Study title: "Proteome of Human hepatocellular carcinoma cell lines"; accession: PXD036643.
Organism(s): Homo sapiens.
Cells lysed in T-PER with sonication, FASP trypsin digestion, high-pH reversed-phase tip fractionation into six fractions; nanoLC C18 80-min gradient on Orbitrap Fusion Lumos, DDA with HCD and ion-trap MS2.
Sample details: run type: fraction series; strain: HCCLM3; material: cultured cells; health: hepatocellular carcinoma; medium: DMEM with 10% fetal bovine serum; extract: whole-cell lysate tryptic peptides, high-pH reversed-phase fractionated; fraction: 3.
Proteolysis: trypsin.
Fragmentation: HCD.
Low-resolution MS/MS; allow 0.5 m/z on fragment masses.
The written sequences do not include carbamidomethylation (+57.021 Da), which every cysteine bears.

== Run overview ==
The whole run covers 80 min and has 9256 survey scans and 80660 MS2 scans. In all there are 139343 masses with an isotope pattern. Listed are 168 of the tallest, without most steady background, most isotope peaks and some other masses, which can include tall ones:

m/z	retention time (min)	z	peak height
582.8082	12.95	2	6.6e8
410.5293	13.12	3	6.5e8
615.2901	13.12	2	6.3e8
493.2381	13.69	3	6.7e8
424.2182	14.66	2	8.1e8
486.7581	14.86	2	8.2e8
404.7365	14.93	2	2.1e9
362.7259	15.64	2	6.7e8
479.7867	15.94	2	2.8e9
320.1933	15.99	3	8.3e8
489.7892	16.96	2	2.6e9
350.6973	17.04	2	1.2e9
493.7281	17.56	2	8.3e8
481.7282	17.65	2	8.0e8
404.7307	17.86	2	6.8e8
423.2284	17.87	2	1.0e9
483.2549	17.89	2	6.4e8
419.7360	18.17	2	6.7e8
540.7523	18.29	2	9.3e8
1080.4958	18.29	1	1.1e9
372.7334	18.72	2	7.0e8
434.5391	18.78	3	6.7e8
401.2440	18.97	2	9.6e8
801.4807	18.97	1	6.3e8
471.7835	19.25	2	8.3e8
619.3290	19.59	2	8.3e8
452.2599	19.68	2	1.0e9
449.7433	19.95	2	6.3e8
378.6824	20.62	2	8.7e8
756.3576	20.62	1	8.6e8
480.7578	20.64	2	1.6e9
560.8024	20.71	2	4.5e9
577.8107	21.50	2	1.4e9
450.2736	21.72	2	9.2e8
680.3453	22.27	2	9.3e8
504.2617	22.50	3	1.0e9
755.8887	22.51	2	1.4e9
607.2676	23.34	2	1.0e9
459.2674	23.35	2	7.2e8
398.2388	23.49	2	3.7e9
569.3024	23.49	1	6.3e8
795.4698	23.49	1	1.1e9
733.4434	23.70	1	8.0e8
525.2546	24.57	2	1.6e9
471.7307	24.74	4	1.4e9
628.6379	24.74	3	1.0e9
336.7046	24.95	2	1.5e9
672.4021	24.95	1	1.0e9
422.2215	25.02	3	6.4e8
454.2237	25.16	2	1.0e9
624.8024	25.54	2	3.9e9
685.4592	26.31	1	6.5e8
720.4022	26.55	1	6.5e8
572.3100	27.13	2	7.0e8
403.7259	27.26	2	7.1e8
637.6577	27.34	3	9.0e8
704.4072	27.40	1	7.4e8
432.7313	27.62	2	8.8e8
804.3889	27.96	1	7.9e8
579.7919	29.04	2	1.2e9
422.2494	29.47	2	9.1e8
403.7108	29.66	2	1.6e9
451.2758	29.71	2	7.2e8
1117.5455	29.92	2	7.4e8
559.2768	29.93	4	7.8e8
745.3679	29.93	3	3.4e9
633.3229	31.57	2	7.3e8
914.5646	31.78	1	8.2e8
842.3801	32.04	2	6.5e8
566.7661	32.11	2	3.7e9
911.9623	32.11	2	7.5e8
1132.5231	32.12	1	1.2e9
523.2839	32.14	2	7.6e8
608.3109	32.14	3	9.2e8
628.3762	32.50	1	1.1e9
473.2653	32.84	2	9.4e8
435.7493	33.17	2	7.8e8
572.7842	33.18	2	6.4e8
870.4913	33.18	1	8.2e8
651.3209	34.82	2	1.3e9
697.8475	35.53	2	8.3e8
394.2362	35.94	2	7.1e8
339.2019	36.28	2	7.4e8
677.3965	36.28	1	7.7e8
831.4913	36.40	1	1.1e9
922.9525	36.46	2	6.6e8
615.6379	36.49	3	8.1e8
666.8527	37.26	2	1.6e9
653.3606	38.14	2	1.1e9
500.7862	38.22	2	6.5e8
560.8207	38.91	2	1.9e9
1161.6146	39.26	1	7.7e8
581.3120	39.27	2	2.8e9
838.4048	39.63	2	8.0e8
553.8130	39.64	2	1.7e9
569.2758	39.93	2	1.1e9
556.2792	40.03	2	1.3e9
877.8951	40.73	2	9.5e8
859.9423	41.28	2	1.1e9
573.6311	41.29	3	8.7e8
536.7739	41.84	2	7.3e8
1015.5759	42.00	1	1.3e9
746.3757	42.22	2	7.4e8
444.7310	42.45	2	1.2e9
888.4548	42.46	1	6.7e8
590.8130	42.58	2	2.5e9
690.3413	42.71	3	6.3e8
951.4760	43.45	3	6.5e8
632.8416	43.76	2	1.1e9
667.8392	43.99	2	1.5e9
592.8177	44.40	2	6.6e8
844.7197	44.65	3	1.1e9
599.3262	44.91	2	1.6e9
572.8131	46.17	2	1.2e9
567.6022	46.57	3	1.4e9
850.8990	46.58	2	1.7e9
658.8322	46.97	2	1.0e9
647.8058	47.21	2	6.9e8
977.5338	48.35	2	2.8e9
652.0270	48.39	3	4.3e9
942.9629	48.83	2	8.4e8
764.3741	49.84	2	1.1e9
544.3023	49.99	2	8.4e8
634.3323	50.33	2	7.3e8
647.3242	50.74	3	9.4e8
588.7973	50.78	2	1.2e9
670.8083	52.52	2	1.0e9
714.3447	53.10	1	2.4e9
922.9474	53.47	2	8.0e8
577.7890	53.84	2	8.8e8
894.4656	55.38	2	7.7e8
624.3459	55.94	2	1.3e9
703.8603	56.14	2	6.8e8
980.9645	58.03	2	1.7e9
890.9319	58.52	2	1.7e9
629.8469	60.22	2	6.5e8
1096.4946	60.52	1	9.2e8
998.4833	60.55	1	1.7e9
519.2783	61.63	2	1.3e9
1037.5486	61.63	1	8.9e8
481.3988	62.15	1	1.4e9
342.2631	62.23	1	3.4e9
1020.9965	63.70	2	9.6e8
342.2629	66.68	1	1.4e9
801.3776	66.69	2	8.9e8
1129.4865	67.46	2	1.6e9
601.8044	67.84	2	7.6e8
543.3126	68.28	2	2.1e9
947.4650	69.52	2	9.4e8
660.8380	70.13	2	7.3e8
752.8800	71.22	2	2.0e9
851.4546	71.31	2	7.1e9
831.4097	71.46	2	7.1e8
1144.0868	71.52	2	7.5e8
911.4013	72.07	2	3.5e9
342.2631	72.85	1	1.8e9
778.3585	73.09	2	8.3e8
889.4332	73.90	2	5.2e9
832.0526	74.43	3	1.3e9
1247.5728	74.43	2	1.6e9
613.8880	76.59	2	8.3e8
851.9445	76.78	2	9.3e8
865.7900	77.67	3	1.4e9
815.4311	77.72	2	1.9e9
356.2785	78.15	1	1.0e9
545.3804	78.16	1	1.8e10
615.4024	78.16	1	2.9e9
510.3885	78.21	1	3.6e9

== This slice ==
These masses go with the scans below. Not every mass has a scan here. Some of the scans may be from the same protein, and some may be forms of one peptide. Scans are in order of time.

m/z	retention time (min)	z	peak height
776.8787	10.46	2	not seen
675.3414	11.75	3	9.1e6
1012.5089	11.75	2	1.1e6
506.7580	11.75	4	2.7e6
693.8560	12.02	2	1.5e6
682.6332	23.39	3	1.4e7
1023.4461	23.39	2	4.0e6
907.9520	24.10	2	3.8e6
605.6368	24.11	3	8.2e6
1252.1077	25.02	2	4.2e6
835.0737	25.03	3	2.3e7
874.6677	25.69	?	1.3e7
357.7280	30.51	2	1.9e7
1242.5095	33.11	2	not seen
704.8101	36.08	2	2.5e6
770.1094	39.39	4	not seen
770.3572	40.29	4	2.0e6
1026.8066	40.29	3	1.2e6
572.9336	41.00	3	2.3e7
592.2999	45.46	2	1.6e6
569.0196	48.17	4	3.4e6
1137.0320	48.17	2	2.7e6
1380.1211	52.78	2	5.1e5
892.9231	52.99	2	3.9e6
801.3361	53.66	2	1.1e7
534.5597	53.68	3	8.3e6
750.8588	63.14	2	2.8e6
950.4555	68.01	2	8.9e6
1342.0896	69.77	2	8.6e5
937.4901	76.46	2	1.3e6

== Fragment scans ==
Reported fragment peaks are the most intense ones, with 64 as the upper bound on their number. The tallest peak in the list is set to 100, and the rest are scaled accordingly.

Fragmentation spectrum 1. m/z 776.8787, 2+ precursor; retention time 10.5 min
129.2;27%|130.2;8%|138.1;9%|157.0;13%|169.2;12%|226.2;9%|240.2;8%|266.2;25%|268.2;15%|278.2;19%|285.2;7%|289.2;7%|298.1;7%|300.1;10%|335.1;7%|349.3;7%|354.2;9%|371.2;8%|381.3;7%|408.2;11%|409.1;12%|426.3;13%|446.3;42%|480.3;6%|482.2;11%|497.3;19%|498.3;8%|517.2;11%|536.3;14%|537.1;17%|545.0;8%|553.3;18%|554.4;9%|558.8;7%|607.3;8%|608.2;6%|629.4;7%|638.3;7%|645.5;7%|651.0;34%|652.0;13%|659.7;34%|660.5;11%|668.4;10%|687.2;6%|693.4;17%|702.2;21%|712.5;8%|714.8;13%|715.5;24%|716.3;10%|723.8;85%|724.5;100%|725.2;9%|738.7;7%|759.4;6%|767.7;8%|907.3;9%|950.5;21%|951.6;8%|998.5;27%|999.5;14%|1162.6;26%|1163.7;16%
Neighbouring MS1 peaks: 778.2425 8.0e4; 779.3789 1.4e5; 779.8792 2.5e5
Proposed peptide: QCHKPQQQAPAMK with an M+1 precursor, probability 99%
Source protein: PHD finger protein 3 (PHF3, Q92576)
Annotated peaks:
129.2	y1-H2O+
278.2	y2+
289.2	b2+
349.3	y3+
408.2	b3-H2O+
426.3	b3+
446.3	y4+
517.2	y5+
536.3	b4-H2O+
645.5	y6+
712.5	y12++
767.7	prec-H2O++
998.5	y9+
999.5	y9+ isotope

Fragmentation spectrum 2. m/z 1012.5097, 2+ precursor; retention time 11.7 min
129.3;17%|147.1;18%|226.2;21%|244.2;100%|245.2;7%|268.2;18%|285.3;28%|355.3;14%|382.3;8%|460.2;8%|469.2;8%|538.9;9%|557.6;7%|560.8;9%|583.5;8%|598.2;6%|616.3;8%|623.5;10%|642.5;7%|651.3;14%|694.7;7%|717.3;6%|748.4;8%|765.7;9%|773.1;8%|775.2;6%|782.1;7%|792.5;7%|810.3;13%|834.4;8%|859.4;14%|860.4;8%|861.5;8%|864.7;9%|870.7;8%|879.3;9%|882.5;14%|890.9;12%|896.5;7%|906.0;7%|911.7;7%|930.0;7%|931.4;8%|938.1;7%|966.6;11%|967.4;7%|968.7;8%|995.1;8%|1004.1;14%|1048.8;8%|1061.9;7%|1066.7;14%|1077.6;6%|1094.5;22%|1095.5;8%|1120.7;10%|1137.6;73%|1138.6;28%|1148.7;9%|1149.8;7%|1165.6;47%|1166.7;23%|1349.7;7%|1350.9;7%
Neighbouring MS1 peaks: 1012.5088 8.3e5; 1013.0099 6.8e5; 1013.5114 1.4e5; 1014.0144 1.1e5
Proposed peptide: RKPPTANNSQAPSTNSEPK, probability 99%
Source protein: Serine/threonine-protein kinase tousled-like 1 (TLK1, Q9UKI8)
Annotated peaks:
147.1	y1+
226.2	y2-H2O+
244.2	y2+
268.2	b2-NH3+
285.3	b2+
382.3	b3+
460.2	y4+
651.3	b6+
748.4	b7-NH3+
859.4	y8+
860.4	y8+ isotope
861.5	b8-H2O+
870.7	y17++
879.3	b8+
890.9	b17++
966.6	b9+
1077.6	b10-NH3+
1094.5	b10+
1095.5	b10+ isotope
1137.6	a11+
1165.6	b11+
1166.7	b11+ isotope
1349.7	b13+

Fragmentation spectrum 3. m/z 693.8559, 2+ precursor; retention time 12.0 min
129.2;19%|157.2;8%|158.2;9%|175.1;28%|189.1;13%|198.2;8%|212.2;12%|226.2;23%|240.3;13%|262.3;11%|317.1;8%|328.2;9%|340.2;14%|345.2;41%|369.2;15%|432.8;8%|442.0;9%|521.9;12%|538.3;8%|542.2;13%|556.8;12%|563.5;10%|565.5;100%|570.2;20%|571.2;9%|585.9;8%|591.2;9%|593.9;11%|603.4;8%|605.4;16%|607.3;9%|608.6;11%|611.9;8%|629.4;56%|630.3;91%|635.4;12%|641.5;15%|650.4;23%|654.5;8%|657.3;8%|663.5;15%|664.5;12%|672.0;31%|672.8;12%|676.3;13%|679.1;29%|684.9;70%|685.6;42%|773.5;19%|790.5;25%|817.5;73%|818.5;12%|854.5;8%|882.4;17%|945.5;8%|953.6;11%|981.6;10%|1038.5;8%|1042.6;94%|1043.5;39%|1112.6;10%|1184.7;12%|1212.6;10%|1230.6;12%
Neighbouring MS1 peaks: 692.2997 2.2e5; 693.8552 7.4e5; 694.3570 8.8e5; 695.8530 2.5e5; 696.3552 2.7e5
Proposed peptide: STRPQPSQVGSSR, probability 99%
Source protein: DNA-(apurinic or apyrimidinic site) endonuclease 2 (APEX2, Q9UBZ4)
Annotated peaks:
157.2	y1-H2O+
175.1	y1+
189.1	b2+
262.3	y2+
317.1	a3+ or y6++
328.2	b3-NH3+
345.2	b3+
521.9	y10++
542.2	a5+
570.2	b5+
571.2	b5+ isotope
650.4	b6-NH3+ or y12++
684.9	prec-H2O++
817.5	y8+
818.5	y8+ isotope
882.4	b8+
945.5	y9+
953.6	a9+
981.6	b9+
1038.5	b10+
1042.6	y10+
1043.5	y10+ isotope
1212.6	b12+

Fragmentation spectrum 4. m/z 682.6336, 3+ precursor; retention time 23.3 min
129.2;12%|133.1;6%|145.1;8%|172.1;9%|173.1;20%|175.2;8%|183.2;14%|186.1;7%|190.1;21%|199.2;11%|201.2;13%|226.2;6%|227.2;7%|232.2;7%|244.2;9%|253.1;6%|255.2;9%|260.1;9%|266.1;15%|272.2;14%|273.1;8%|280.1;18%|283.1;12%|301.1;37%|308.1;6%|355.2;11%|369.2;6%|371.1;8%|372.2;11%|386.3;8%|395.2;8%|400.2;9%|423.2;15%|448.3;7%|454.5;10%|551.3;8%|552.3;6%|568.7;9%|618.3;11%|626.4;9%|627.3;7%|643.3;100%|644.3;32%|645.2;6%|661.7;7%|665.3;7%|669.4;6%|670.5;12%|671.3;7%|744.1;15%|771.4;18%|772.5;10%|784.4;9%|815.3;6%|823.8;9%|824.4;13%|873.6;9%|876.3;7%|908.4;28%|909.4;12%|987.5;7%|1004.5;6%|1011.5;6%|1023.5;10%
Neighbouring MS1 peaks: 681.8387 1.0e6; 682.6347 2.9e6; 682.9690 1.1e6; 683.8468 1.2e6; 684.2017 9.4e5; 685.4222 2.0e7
Proposed peptide: N(deam)GQVCFSTQDHKPCNPR, probability 85%
Source protein: Protein phosphatase 1B (PPM1B, O75688)
Annotated peaks:
145.1	a2+
173.1	b2+
175.2	y1+
255.2	y2-NH3+
272.2	y2+
283.1	b3-H2O+
301.1	b3+
369.2	y3-NH3+
372.2	a4+
400.2	b4+
448.3	b8++
643.3	y5+
644.3	y5+ isotope
670.5	y11++
744.1	y12++
771.4	y6+
772.5	y6+ isotope
823.8	y13++
873.6	y14++
908.4	y7+
909.4	y7+ isotope
1023.5	y8+ or b9+

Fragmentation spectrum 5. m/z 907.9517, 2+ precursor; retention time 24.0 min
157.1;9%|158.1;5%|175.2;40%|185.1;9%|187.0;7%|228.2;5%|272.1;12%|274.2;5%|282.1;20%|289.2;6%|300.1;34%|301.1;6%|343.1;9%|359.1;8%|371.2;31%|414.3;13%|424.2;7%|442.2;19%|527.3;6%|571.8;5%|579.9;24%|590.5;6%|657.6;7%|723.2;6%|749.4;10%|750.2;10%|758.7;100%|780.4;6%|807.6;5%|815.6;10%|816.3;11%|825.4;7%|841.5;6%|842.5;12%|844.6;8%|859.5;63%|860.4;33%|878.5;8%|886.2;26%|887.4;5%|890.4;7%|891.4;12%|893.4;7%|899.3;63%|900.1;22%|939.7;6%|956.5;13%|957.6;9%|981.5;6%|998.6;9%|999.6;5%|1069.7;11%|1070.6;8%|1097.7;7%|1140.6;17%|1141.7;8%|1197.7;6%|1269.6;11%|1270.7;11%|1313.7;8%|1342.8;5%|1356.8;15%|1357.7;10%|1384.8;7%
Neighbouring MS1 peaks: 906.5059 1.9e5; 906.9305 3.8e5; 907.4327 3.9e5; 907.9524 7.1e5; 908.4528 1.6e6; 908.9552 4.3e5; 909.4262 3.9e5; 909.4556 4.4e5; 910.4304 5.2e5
Proposed peptide: PSDAASEAARPATSTLNR, probability 99%
Source protein: Eukaryotic translation initiation factor 4 gamma 1 (EIF4G1, Q04637)
Annotated peaks:
157.1	a2+ or y1-H2O+
175.2	y1+
185.1	b2+
272.1	a3+ or y2-NH3+
282.1	b3-H2O+
289.2	y2+
300.1	b3+
343.1	a4+
371.2	b4+
414.3	a5+
424.2	b5-H2O+
442.2	b5+
527.3	b11++
590.5	y5+
749.4	y15-H2O++
758.7	y15++
841.5	y8-H2O+
842.5	y8-NH3+
859.5	y8+
860.4	y8+ isotope
899.3	prec-H2O++
956.5	b10+
957.6	b10+ isotope
998.6	y9-NH3+
999.6	y9-NH3+ isotope
1140.6	y11-NH3+
1141.7	y11-NH3+ isotope
1197.7	a13+
1269.6	y12-NH3+
1270.7	y12-NH3+ isotope

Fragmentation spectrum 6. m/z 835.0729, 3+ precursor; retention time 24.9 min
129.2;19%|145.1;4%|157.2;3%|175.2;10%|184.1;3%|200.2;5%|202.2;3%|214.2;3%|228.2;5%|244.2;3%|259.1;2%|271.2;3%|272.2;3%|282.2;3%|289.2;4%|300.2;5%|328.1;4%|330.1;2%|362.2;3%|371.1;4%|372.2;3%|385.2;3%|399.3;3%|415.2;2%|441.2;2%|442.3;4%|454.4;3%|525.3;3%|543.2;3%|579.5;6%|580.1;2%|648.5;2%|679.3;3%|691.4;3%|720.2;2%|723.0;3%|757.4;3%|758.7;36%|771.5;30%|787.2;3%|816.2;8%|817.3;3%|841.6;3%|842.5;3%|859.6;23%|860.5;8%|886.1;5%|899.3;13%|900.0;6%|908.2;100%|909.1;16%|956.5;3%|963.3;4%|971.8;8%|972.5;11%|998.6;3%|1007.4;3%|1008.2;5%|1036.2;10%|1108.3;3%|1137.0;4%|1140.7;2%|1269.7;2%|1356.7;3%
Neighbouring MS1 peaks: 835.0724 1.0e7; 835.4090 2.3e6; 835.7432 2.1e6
Proposed peptide: GSSGGSGAKPSDAASEAARPATSTLNR, probability 99%
Source protein: Eukaryotic translation initiation factor 4 gamma 1 (EIF4G1, Q04637)
Annotated peaks:
157.2	y1-H2O+
175.2	y1+
214.2	b3-H2O+
328.1	b5-H2O+
415.2	b6-H2O+
579.5	y11++
723.0	y14++
758.7	y15++
771.5	b26-NH3+++ or b26-H2O+++
816.2	y16++ or y26+++
859.6	y17++ or y8+
899.3	y18-H2O++
908.2	y18++
972.5	y19++
1036.2	y21++
1140.7	y11-NH3+
1269.7	y12-NH3+
1356.7	y13-NH3+

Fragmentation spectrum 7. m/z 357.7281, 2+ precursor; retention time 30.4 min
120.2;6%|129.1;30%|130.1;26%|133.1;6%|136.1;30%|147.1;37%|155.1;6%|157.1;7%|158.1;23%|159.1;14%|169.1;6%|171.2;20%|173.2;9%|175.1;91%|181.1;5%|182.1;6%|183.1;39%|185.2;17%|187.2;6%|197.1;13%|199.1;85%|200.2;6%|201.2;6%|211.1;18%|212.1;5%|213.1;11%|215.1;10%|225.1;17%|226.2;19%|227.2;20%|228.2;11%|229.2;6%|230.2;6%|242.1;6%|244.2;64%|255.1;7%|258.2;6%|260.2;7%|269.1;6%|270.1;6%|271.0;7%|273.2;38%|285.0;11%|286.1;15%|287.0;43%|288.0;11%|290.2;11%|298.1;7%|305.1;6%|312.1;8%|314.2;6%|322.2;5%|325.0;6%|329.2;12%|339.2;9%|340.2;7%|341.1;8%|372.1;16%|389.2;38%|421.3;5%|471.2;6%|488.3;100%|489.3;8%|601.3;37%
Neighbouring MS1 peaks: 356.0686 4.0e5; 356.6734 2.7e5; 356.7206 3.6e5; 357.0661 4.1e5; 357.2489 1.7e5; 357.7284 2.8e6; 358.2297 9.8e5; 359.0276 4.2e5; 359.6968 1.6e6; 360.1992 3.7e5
Proposed peptide: TLAGKPK, probability 55%
Annotated peaks:
129.1	y1-H2O+
147.1	y1+
187.2	a2+
197.1	b2-H2O+
215.1	b2+
226.2	y2-H2O+
227.2	y2-NH3+ or b5-H2O++
244.2	y2+
258.2	a3+
286.1	b3+
325.0	b4-H2O+
372.1	y3+
471.2	b5+

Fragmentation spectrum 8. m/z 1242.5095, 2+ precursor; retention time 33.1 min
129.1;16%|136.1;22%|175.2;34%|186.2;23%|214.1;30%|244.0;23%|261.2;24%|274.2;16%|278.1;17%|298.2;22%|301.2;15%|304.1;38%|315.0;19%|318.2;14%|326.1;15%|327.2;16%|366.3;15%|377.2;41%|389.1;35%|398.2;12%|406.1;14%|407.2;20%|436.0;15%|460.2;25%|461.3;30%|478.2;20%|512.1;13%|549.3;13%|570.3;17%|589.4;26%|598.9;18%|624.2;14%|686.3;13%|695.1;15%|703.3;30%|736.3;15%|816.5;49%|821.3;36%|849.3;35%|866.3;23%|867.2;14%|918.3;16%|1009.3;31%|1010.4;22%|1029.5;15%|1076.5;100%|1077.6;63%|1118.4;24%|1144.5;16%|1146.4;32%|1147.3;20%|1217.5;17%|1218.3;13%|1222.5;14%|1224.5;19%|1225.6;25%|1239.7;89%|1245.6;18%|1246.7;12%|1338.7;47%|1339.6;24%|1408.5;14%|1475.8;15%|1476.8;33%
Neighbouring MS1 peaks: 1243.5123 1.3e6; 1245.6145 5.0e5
Proposed peptide: ICDCYHCHVYPYPNTAEER, probability 99%
Source protein: V-type proton ATPase 116 kDa subunit a 2 (ATP6V0A2, Q9Y487)
Annotated peaks:
136.1	imm. Y
175.2	y1+
274.2	b2+
304.1	y2+
389.1	b3+
549.3	b4+
816.5	y7+
821.3	a6+
849.3	b6+
1009.3	b7+
1010.4	b7+ isotope
1076.5	y9+
1077.6	y9+ isotope
1118.4	a8+
1146.4	b8+
1147.3	b8+ isotope
1217.5	a9+
1222.5	y10-NH3+
1239.7	y10+
1245.6	b9+
1246.7	b9+ isotope
1338.7	y11+
1339.6	y11+ isotope
1408.5	b10+
1475.8	y12+

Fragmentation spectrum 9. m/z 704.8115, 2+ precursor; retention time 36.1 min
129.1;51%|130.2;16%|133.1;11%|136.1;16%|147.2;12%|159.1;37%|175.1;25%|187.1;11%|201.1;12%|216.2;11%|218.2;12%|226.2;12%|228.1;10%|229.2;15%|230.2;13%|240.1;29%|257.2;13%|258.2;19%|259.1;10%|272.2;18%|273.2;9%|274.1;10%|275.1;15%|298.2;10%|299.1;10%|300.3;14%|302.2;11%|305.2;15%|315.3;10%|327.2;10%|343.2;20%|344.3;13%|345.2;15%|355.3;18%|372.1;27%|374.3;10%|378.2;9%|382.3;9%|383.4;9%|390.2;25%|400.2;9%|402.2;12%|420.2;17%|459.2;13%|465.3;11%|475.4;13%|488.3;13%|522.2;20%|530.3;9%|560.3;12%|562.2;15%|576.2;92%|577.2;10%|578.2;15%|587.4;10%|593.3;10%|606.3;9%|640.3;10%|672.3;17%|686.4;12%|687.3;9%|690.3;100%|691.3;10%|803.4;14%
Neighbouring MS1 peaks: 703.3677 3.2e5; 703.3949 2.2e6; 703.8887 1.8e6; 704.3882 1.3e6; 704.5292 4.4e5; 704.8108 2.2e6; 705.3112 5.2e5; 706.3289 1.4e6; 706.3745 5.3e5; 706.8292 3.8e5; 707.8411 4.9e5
Proposed peptide: CGSDWIPAGSSGSK, probability 99%
Source protein: Neurochondrin (NCDN, Q9UBB6)
Annotated peaks:
129.1	y1-H2O+
133.1	a1+
147.2	y1+
159.1	imm. W
218.2	b2+
305.2	b3+
378.2	y4+
402.2	b4-H2O+ or y9++
420.2	b4+
465.3	y5+
522.2	y6+
576.2	y7-NH3+
577.2	y7-NH3+ isotope
578.2	a5+
593.3	y7+
606.3	b5+
690.3	y8+
803.4	y9+

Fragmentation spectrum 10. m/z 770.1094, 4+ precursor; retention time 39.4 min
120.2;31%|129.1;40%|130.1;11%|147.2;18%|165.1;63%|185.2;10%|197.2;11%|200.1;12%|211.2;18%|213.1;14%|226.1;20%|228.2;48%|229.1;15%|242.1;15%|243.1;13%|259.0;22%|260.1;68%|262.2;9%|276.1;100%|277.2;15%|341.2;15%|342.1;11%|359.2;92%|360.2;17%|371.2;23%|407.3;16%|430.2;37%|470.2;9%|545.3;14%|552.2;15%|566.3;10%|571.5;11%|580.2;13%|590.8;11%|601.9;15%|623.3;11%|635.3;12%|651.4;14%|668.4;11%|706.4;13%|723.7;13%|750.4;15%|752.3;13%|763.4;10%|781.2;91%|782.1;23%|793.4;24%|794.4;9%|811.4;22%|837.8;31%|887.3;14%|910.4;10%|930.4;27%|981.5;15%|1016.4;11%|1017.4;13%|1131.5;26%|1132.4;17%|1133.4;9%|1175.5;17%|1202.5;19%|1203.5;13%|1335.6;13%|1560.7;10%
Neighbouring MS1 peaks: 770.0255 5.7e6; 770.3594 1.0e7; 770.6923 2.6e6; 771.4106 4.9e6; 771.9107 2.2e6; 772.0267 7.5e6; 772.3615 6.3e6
Proposed peptide: VQIDTFKENENGEYTEHLHSASCQIK, probability 90%
Source protein: Alpha-globin transcription factor CP2 (TFCP2, Q12800)
Annotated peaks:
120.2	imm. F
129.1	y1-H2O+
147.2	y1+
200.1	a2+
211.2	b2-NH3+
228.2	b2+
260.1	y2+
341.2	b3+
371.2	y3-NH3+
590.8	y10++
635.3	y5+
668.4	y17+++
706.4	y6+
793.4	y7+
794.4	y7+ isotope
930.4	y8+

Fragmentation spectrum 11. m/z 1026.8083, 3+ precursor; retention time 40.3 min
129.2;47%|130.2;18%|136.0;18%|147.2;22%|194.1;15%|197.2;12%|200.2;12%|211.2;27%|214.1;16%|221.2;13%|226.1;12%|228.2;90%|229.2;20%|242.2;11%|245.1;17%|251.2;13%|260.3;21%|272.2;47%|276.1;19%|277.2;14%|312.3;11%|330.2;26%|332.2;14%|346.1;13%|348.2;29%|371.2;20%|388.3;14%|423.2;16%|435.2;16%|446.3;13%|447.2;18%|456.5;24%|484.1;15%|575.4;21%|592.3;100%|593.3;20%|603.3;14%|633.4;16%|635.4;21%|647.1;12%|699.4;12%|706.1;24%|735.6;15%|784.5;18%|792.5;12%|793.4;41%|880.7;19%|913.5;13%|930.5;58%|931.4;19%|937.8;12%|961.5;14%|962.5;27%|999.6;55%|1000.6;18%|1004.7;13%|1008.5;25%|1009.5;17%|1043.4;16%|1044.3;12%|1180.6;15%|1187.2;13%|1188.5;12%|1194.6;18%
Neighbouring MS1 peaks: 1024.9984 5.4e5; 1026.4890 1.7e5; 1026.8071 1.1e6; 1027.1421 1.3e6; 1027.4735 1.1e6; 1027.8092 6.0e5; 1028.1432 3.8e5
Against scan 10, this peptide measures about 0.99 Da heavier. The peaks in common include that scan's b2+, y1+, y2+, y5+, y7+ and y8+.
Proposed peptide: VQIDTFKENEN(deam)GEYTEHLHSASCQIK, probability 85%; or VQIDTFKEN(deam)ENGEYTEHLHSASCQIK, probability 5%
Source protein: Alpha-globin transcription factor CP2 (TFCP2, Q12800)
Annotated peaks, assuming the first:
129.2	y1-H2O+
136.0	imm. Y
147.2	y1+
200.2	a2+
211.2	b2-NH3+
228.2	b2+
242.2	y2-H2O+
260.3	y2+
388.3	y3+
635.4	y5+
793.4	y7+
880.7	y15++
913.5	y8-NH3+ or y23+++
930.5	y8+
931.4	y8+ isotope
961.5	b8+
1180.6	y10+
1187.2	b20++

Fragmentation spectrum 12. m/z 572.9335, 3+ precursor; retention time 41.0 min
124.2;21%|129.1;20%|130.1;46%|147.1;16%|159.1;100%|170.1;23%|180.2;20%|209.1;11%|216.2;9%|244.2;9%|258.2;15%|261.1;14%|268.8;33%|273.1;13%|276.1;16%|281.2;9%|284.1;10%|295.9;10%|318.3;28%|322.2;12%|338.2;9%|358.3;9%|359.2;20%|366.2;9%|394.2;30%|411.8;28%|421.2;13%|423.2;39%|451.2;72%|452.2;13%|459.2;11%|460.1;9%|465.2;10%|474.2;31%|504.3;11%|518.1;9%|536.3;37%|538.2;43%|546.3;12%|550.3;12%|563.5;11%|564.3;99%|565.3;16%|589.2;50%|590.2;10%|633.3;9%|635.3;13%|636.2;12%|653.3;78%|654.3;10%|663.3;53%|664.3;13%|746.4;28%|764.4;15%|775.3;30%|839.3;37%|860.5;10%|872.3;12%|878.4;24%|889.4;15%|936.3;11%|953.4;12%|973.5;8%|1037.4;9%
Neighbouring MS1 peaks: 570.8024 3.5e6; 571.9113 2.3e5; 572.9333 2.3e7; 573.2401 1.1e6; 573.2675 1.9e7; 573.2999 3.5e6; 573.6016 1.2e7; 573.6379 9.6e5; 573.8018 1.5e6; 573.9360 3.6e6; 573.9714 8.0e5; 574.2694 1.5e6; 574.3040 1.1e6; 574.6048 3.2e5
Proposed peptide: ENSQLDTSPPCLGGNK, probability 90%
Source protein: BolA-like protein 1 (BOLA1, Q9Y3E2)
Annotated peaks:
129.1	y1-H2O+
147.1	y1+
244.2	b2+ or y2-NH3+
261.1	y2+
318.3	y3+
459.2	b4+
465.2	y9++

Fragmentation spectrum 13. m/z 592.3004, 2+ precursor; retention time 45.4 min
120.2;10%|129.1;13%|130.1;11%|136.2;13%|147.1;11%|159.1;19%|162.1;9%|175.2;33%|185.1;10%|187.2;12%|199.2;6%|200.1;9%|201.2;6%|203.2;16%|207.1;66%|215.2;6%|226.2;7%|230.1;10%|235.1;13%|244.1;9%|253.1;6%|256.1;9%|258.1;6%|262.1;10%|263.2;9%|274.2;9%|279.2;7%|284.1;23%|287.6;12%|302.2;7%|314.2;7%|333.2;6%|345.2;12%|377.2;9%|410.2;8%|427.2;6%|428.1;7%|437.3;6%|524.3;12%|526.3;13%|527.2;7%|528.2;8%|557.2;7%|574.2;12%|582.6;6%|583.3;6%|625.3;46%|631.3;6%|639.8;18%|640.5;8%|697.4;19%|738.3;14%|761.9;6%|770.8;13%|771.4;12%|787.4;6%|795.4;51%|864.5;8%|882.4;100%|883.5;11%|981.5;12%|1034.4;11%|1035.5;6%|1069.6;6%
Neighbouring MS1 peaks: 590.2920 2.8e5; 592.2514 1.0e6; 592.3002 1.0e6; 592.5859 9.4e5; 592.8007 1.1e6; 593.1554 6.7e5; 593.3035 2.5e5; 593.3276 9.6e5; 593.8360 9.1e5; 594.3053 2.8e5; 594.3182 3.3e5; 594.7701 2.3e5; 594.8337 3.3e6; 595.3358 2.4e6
Proposed peptide: DSVSGITSYVR, probability 99%
Source protein: Apoptotic protease-activating factor 1 (APAF1, O14727)
Annotated peaks:
136.2	imm. Y
175.2	y1+
185.1	b2-H2O+
203.2	b2+
256.1	y2-H2O+
274.2	y2+
284.1	b3-H2O+
302.2	b3+
428.1	b5-H2O+
437.3	y3+
524.3	y4+
583.3	prec-H2O++
625.3	y5+
738.3	y6+
795.4	y7+
864.5	y8-H2O+
882.4	y8+
883.5	y8+ isotope
981.5	y9+

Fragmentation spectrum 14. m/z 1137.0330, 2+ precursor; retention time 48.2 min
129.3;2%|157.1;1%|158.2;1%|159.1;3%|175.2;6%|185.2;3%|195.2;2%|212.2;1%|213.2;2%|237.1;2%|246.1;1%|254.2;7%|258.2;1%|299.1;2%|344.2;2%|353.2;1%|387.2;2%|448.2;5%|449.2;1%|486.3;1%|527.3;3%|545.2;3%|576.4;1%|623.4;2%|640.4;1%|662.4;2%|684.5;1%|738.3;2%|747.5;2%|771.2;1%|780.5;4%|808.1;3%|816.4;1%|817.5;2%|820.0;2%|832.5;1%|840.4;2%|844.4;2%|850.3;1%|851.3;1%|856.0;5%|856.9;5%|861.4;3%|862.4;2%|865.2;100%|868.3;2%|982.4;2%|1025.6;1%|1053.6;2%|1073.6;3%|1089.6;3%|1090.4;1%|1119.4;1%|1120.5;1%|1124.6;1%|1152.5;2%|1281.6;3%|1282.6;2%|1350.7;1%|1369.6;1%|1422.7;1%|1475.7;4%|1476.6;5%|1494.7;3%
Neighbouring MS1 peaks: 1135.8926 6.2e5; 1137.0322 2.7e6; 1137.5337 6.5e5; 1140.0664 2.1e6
Proposed peptide: KEATDPRPCEVENAVESWR, probability 99%
Source protein: F-actin-capping protein subunit alpha-2 (CAPZA2, P47755)
Annotated peaks:
159.1	imm. W
175.2	y1+
344.2	y2-NH3+
448.2	y3+
449.2	y3+ isotope
527.3	b5-H2O+
545.2	b5+
738.3	y12++
780.5	b7-H2O+
844.4	y7-NH3+
856.0	y14-H2O++
861.4	y7+
862.4	y7+ isotope
865.2	y14++
1089.6	y9+
1090.4	y9+ isotope
1475.7	y12+
1476.6	y12+ isotope

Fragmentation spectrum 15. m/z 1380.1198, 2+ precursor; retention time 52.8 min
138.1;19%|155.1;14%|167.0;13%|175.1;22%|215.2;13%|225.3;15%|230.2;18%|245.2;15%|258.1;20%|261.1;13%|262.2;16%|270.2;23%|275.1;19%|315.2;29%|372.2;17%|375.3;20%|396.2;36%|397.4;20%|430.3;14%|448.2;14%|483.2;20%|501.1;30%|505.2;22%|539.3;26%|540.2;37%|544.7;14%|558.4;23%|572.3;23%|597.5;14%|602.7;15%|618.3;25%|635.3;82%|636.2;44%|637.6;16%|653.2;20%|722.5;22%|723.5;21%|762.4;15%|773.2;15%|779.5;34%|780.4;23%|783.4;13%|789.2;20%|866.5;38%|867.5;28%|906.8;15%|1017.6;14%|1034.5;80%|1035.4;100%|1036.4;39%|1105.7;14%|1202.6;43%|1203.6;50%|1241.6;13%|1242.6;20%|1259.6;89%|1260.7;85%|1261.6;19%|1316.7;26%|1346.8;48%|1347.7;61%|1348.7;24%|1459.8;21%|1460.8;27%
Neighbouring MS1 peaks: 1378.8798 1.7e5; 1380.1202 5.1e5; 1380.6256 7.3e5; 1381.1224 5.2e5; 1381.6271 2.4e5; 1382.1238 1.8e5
Proposed peptide: ELGPCGGEACGPDLSGPAPASGSPYLSR, probability 99%
Source protein: Serine/threonine-protein kinase LMTK2 (LMTK2, Q8IWU2)
Annotated peaks:
175.1	y1+
215.2	a2+
245.2	y2-NH3+
262.2	y2+
375.3	y3+
539.3	b5-H2O+
618.3	y5-NH3+
635.3	y5+
636.2	y5+ isotope
653.2	b7-H2O+
722.5	y6+
762.4	y7-NH3+
779.5	y7+
866.5	y8+
1017.6	y10-NH3+
1034.5	y10+
1105.7	y11+
1202.6	y12+
1241.6	y13-H2O+
1242.6	y13-NH3+
1259.6	y13+
1260.7	y13+ isotope
1346.8	y14+
1459.8	y15+

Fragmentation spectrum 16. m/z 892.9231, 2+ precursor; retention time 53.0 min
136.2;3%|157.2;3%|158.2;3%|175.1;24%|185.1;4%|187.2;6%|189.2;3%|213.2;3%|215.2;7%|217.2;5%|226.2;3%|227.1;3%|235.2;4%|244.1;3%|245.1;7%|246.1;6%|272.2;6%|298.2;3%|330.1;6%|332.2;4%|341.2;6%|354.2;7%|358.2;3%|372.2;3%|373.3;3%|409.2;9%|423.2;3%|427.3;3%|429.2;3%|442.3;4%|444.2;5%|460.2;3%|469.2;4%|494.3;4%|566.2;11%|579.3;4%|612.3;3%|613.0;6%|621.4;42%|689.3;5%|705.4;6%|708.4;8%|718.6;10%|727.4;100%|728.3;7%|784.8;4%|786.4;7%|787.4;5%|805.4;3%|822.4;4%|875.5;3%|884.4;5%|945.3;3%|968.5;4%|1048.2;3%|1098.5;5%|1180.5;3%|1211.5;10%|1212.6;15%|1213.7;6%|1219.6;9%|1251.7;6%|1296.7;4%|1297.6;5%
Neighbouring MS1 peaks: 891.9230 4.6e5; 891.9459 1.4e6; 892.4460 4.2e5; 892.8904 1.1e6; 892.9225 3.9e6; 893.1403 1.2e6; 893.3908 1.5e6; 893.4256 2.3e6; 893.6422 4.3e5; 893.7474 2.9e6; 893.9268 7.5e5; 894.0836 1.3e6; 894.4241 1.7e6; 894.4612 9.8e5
Proposed peptide: SEDPDQQYLILNTAR with a sodium ion in place of a proton (+21.982 Da); the site is not settled, probability 90%
Source protein: Vacuolar protein sorting-associated protein 35 (VPS35, Q96QK1)
Annotated peaks:
136.2	imm. Y
157.2	y1-H2O+
158.2	y1-NH3+
175.1	y1+
189.2	a2+
217.2	b2+
246.1	y2+
330.1	y3-NH3+
332.2	b3+
429.2	b4+
444.2	y4-NH3+
566.2	b5+
718.6	y12-H2O++
727.4	y12++
822.4	b7+
1098.5	b9+
1211.5	b10+
1219.6	y10+
1296.7	a11+

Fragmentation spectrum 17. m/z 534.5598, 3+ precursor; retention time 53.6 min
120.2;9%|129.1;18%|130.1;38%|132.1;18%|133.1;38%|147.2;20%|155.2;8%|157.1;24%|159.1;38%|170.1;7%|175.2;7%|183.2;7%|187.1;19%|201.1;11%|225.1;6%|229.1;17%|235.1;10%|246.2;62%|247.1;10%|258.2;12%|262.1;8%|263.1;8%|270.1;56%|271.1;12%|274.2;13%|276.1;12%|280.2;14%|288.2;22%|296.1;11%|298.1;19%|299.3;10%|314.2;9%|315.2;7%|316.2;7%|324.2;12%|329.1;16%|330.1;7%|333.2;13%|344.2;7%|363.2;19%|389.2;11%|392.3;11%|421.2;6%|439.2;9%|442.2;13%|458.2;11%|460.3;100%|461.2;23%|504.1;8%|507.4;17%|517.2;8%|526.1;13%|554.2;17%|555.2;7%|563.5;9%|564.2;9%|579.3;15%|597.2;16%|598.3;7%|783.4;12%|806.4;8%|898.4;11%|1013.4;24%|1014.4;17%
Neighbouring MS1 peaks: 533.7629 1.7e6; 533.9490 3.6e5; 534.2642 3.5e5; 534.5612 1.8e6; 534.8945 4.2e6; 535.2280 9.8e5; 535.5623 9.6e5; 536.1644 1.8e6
Proposed peptide: EWCLDDWHPSEK, probability 99%
Source protein: NADH dehydrogenase [ubiquinone] 1 beta subcomplex subunit 9 (NDUFB9, Q9Y6M9)
Annotated peaks:
129.1	y1-H2O+
130.1	y1-NH3+
147.2	y1+
159.1	imm. W
258.2	y2-H2O+
262.1	y6+++
276.1	y2+
288.2	a2+
298.1	b2-H2O+
316.2	b2+
363.2	y3+
392.3	y6++
442.2	y4-H2O+
458.2	b3-H2O+
460.3	y4+
461.2	y4+ isotope
507.4	y8++
579.3	y5-H2O+
597.2	y5+
598.3	y5+ isotope
783.4	y6+
898.4	y7+
1013.4	y8+
1014.4	y8+ isotope

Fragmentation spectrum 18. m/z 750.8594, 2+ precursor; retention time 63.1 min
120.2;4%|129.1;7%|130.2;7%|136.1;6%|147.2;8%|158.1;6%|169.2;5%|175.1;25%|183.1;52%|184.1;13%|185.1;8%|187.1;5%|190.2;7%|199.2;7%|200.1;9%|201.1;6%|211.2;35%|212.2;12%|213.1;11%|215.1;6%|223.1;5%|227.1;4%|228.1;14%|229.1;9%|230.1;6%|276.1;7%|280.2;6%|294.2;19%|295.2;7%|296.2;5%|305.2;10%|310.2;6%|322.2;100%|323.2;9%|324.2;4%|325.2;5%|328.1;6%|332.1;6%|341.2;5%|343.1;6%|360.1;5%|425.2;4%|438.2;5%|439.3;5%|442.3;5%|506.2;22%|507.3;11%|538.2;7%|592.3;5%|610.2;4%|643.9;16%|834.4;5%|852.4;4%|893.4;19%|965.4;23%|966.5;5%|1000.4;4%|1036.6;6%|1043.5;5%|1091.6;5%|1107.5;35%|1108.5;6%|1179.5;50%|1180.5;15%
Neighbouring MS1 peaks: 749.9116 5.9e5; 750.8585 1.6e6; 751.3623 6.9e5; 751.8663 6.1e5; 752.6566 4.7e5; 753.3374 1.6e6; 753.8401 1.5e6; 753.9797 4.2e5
Proposed peptide: VDIIENQVMDFR plus a sodium ion in place of a proton (+21.982 Da), site not determined, probability 90%
Source protein: Glutathione S-transferase Mu 3 (GSTM3, P21266)
Annotated peaks:
120.2	imm. F
158.1	y1-NH3+
175.1	y1+
187.1	a2+
215.1	b2+
305.2	y2-NH3+
310.2	b3-H2O+
322.2	y2+
328.1	b3+
592.3	b5+
643.9	y10++
834.4	b7+
1036.6	a9+
1043.5	y8-NH3+
1179.5	b10+
1180.5	b10+ isotope

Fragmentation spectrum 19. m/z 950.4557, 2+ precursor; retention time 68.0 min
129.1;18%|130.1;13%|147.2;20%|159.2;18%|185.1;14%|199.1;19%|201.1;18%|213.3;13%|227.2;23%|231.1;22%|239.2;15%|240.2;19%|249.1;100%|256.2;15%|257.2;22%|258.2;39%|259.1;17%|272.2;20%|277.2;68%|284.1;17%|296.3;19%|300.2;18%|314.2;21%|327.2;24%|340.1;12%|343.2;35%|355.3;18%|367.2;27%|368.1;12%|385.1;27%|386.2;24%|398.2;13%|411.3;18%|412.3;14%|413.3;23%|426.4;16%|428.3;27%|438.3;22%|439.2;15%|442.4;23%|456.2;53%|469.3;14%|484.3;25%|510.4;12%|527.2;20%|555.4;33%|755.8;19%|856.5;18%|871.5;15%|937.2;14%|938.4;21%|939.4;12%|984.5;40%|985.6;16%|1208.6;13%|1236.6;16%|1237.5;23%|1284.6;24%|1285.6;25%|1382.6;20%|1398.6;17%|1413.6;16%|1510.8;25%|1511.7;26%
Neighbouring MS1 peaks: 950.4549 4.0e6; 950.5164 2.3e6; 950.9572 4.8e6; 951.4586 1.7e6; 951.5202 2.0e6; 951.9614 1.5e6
Proposed peptide: EFLPEGQDIGAFVAEQK + a sodium ion in place of a proton (+21.982 Da) (site open), probability 90%
Source protein: Eukaryotic translation initiation factor 4 gamma 1 (EIF4G1, Q04637)
Annotated peaks:
129.1	y1-H2O+
147.2	y1+
249.1	a2+
257.2	y2-H2O+
258.2	y2-NH3+
277.2	b2+
426.4	y3+
469.3	b4-H2O+
755.8	y14++
871.5	y8+
984.5	y9+
985.6	y9+ isotope
1284.6	y12+
1413.6	y13+
1510.8	y14+
1511.7	y14+ isotope

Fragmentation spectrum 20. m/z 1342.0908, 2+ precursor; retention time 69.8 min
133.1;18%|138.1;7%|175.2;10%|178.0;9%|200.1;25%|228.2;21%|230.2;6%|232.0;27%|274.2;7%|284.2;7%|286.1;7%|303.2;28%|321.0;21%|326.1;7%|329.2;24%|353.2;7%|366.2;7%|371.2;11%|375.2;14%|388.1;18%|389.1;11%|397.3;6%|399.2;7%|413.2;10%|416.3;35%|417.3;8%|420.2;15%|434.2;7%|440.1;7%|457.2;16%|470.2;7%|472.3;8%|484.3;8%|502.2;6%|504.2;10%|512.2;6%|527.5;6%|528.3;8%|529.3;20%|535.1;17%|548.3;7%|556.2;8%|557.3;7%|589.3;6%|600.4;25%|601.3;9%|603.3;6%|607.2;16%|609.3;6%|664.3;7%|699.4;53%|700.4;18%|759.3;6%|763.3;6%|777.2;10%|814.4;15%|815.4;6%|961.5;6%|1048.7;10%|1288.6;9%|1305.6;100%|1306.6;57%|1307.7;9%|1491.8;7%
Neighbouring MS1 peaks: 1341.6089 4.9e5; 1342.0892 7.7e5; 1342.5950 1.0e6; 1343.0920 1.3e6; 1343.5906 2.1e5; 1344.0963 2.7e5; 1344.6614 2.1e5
Proposed peptide: NLCCVDEVDSGEPCSFDVAIIAGR, probability 99%
Source protein: Bcl-2-like protein 15 (BCL2L15, Q5TBC7)
Annotated peaks:
175.2	y1+
200.1	a2+
228.2	b2+
232.0	y2+
286.1	y3-NH3+
303.2	y3+
371.2	b3-NH3+
388.1	b3+
399.2	y4-NH3+
416.3	y4+
417.3	y4+ isotope
529.3	y5+
548.3	b4+
600.4	y6+
601.3	y6+ isotope
699.4	y7+
700.4	y7+ isotope
814.4	y8+
815.4	y8+ isotope
1048.7	y10+
1288.6	y12-NH3+
1305.6	y12+
1306.6	y12+ isotope
1491.8	y14+

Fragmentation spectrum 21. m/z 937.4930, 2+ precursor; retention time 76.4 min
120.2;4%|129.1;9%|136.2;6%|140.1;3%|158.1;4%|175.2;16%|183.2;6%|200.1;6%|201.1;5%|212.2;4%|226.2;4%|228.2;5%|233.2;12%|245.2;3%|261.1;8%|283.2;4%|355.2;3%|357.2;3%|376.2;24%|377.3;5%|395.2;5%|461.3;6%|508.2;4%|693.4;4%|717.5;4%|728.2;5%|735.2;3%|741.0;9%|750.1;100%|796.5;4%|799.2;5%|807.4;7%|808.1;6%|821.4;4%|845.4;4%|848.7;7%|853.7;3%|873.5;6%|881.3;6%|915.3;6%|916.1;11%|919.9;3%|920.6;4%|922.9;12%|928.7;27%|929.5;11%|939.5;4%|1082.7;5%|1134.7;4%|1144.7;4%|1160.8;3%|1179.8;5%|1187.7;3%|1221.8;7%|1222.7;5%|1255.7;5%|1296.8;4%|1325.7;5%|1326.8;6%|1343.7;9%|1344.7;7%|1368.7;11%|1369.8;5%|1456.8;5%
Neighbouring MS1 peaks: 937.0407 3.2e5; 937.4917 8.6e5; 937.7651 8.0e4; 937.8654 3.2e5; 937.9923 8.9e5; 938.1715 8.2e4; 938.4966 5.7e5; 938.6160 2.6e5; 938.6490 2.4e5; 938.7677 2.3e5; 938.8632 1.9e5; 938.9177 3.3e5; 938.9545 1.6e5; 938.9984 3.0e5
Proposed peptide: none found

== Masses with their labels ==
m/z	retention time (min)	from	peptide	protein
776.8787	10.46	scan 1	QCHKPQQQAPAMK with an M+1 precursor	PHF3
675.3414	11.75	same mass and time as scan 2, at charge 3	RKPPTANNSQAPSTNSEPK	TLK1
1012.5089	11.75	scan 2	RKPPTANNSQAPSTNSEPK	TLK1
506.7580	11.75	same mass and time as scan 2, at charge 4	RKPPTANNSQAPSTNSEPK	TLK1
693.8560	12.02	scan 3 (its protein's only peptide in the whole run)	STRPQPSQVGSSR	APEX2 (rests on one peptide)
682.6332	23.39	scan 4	N(deam)GQVCFSTQDHKPCNPR	PPM1B
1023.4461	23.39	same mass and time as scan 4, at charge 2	N(deam)GQVCFSTQDHKPCNPR	PPM1B
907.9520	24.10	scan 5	PSDAASEAARPATSTLNR	EIF4G1
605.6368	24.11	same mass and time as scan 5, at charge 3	PSDAASEAARPATSTLNR	EIF4G1
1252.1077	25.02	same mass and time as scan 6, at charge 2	GSSGGSGAKPSDAASEAARPATSTLNR	EIF4G1
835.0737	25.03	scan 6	GSSGGSGAKPSDAASEAARPATSTLNR	EIF4G1
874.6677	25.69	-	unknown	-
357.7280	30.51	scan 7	TLAGKPK (uncertain)	-
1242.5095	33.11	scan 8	ICDCYHCHVYPYPNTAEER	ATP6V0A2
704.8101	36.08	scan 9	CGSDWIPAGSSGSK	NCDN
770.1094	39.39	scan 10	VQIDTFKENENGEYTEHLHSASCQIK	TFCP2
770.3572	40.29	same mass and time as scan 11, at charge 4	VQIDTFKENEN(deam)GEYTEHLHSASCQIK (site uncertain)	TFCP2
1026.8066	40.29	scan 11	VQIDTFKENEN(deam)GEYTEHLHSASCQIK (site uncertain)	TFCP2
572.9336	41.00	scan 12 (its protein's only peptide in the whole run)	ENSQLDTSPPCLGGNK	BOLA1 (rests on one peptide)
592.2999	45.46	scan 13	DSVSGITSYVR	APAF1
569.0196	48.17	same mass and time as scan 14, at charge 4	KEATDPRPCEVENAVESWR	CAPZA2
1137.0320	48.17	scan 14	KEATDPRPCEVENAVESWR	CAPZA2
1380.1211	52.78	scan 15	ELGPCGGEACGPDLSGPAPASGSPYLSR	LMTK2
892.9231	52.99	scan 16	SEDPDQQYLILNTAR + a sodium ion in place of a proton (+21.982 Da) (site open)	VPS35
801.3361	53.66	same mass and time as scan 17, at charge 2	EWCLDDWHPSEK	NDUFB9
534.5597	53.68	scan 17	EWCLDDWHPSEK	NDUFB9
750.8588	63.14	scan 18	VDIIENQVMDFR plus a sodium ion in place of a proton (+21.982 Da), site not determined	GSTM3
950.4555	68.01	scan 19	EFLPEGQDIGAFVAEQK with a sodium ion in place of a proton (+21.982 Da) (unlocalised)	EIF4G1
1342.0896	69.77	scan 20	NLCCVDEVDSGEPCSFDVAIIAGR	BCL2L15
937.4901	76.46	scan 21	unknown	-

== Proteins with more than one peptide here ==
- Scans 5, 6 and 19: 3 peptides of Eukaryotic translation initiation factor 4 gamma 1 (EIF4G1, Q04637). These scans cover residues 1096-1122 and 1405-1421 of its 1599 residues.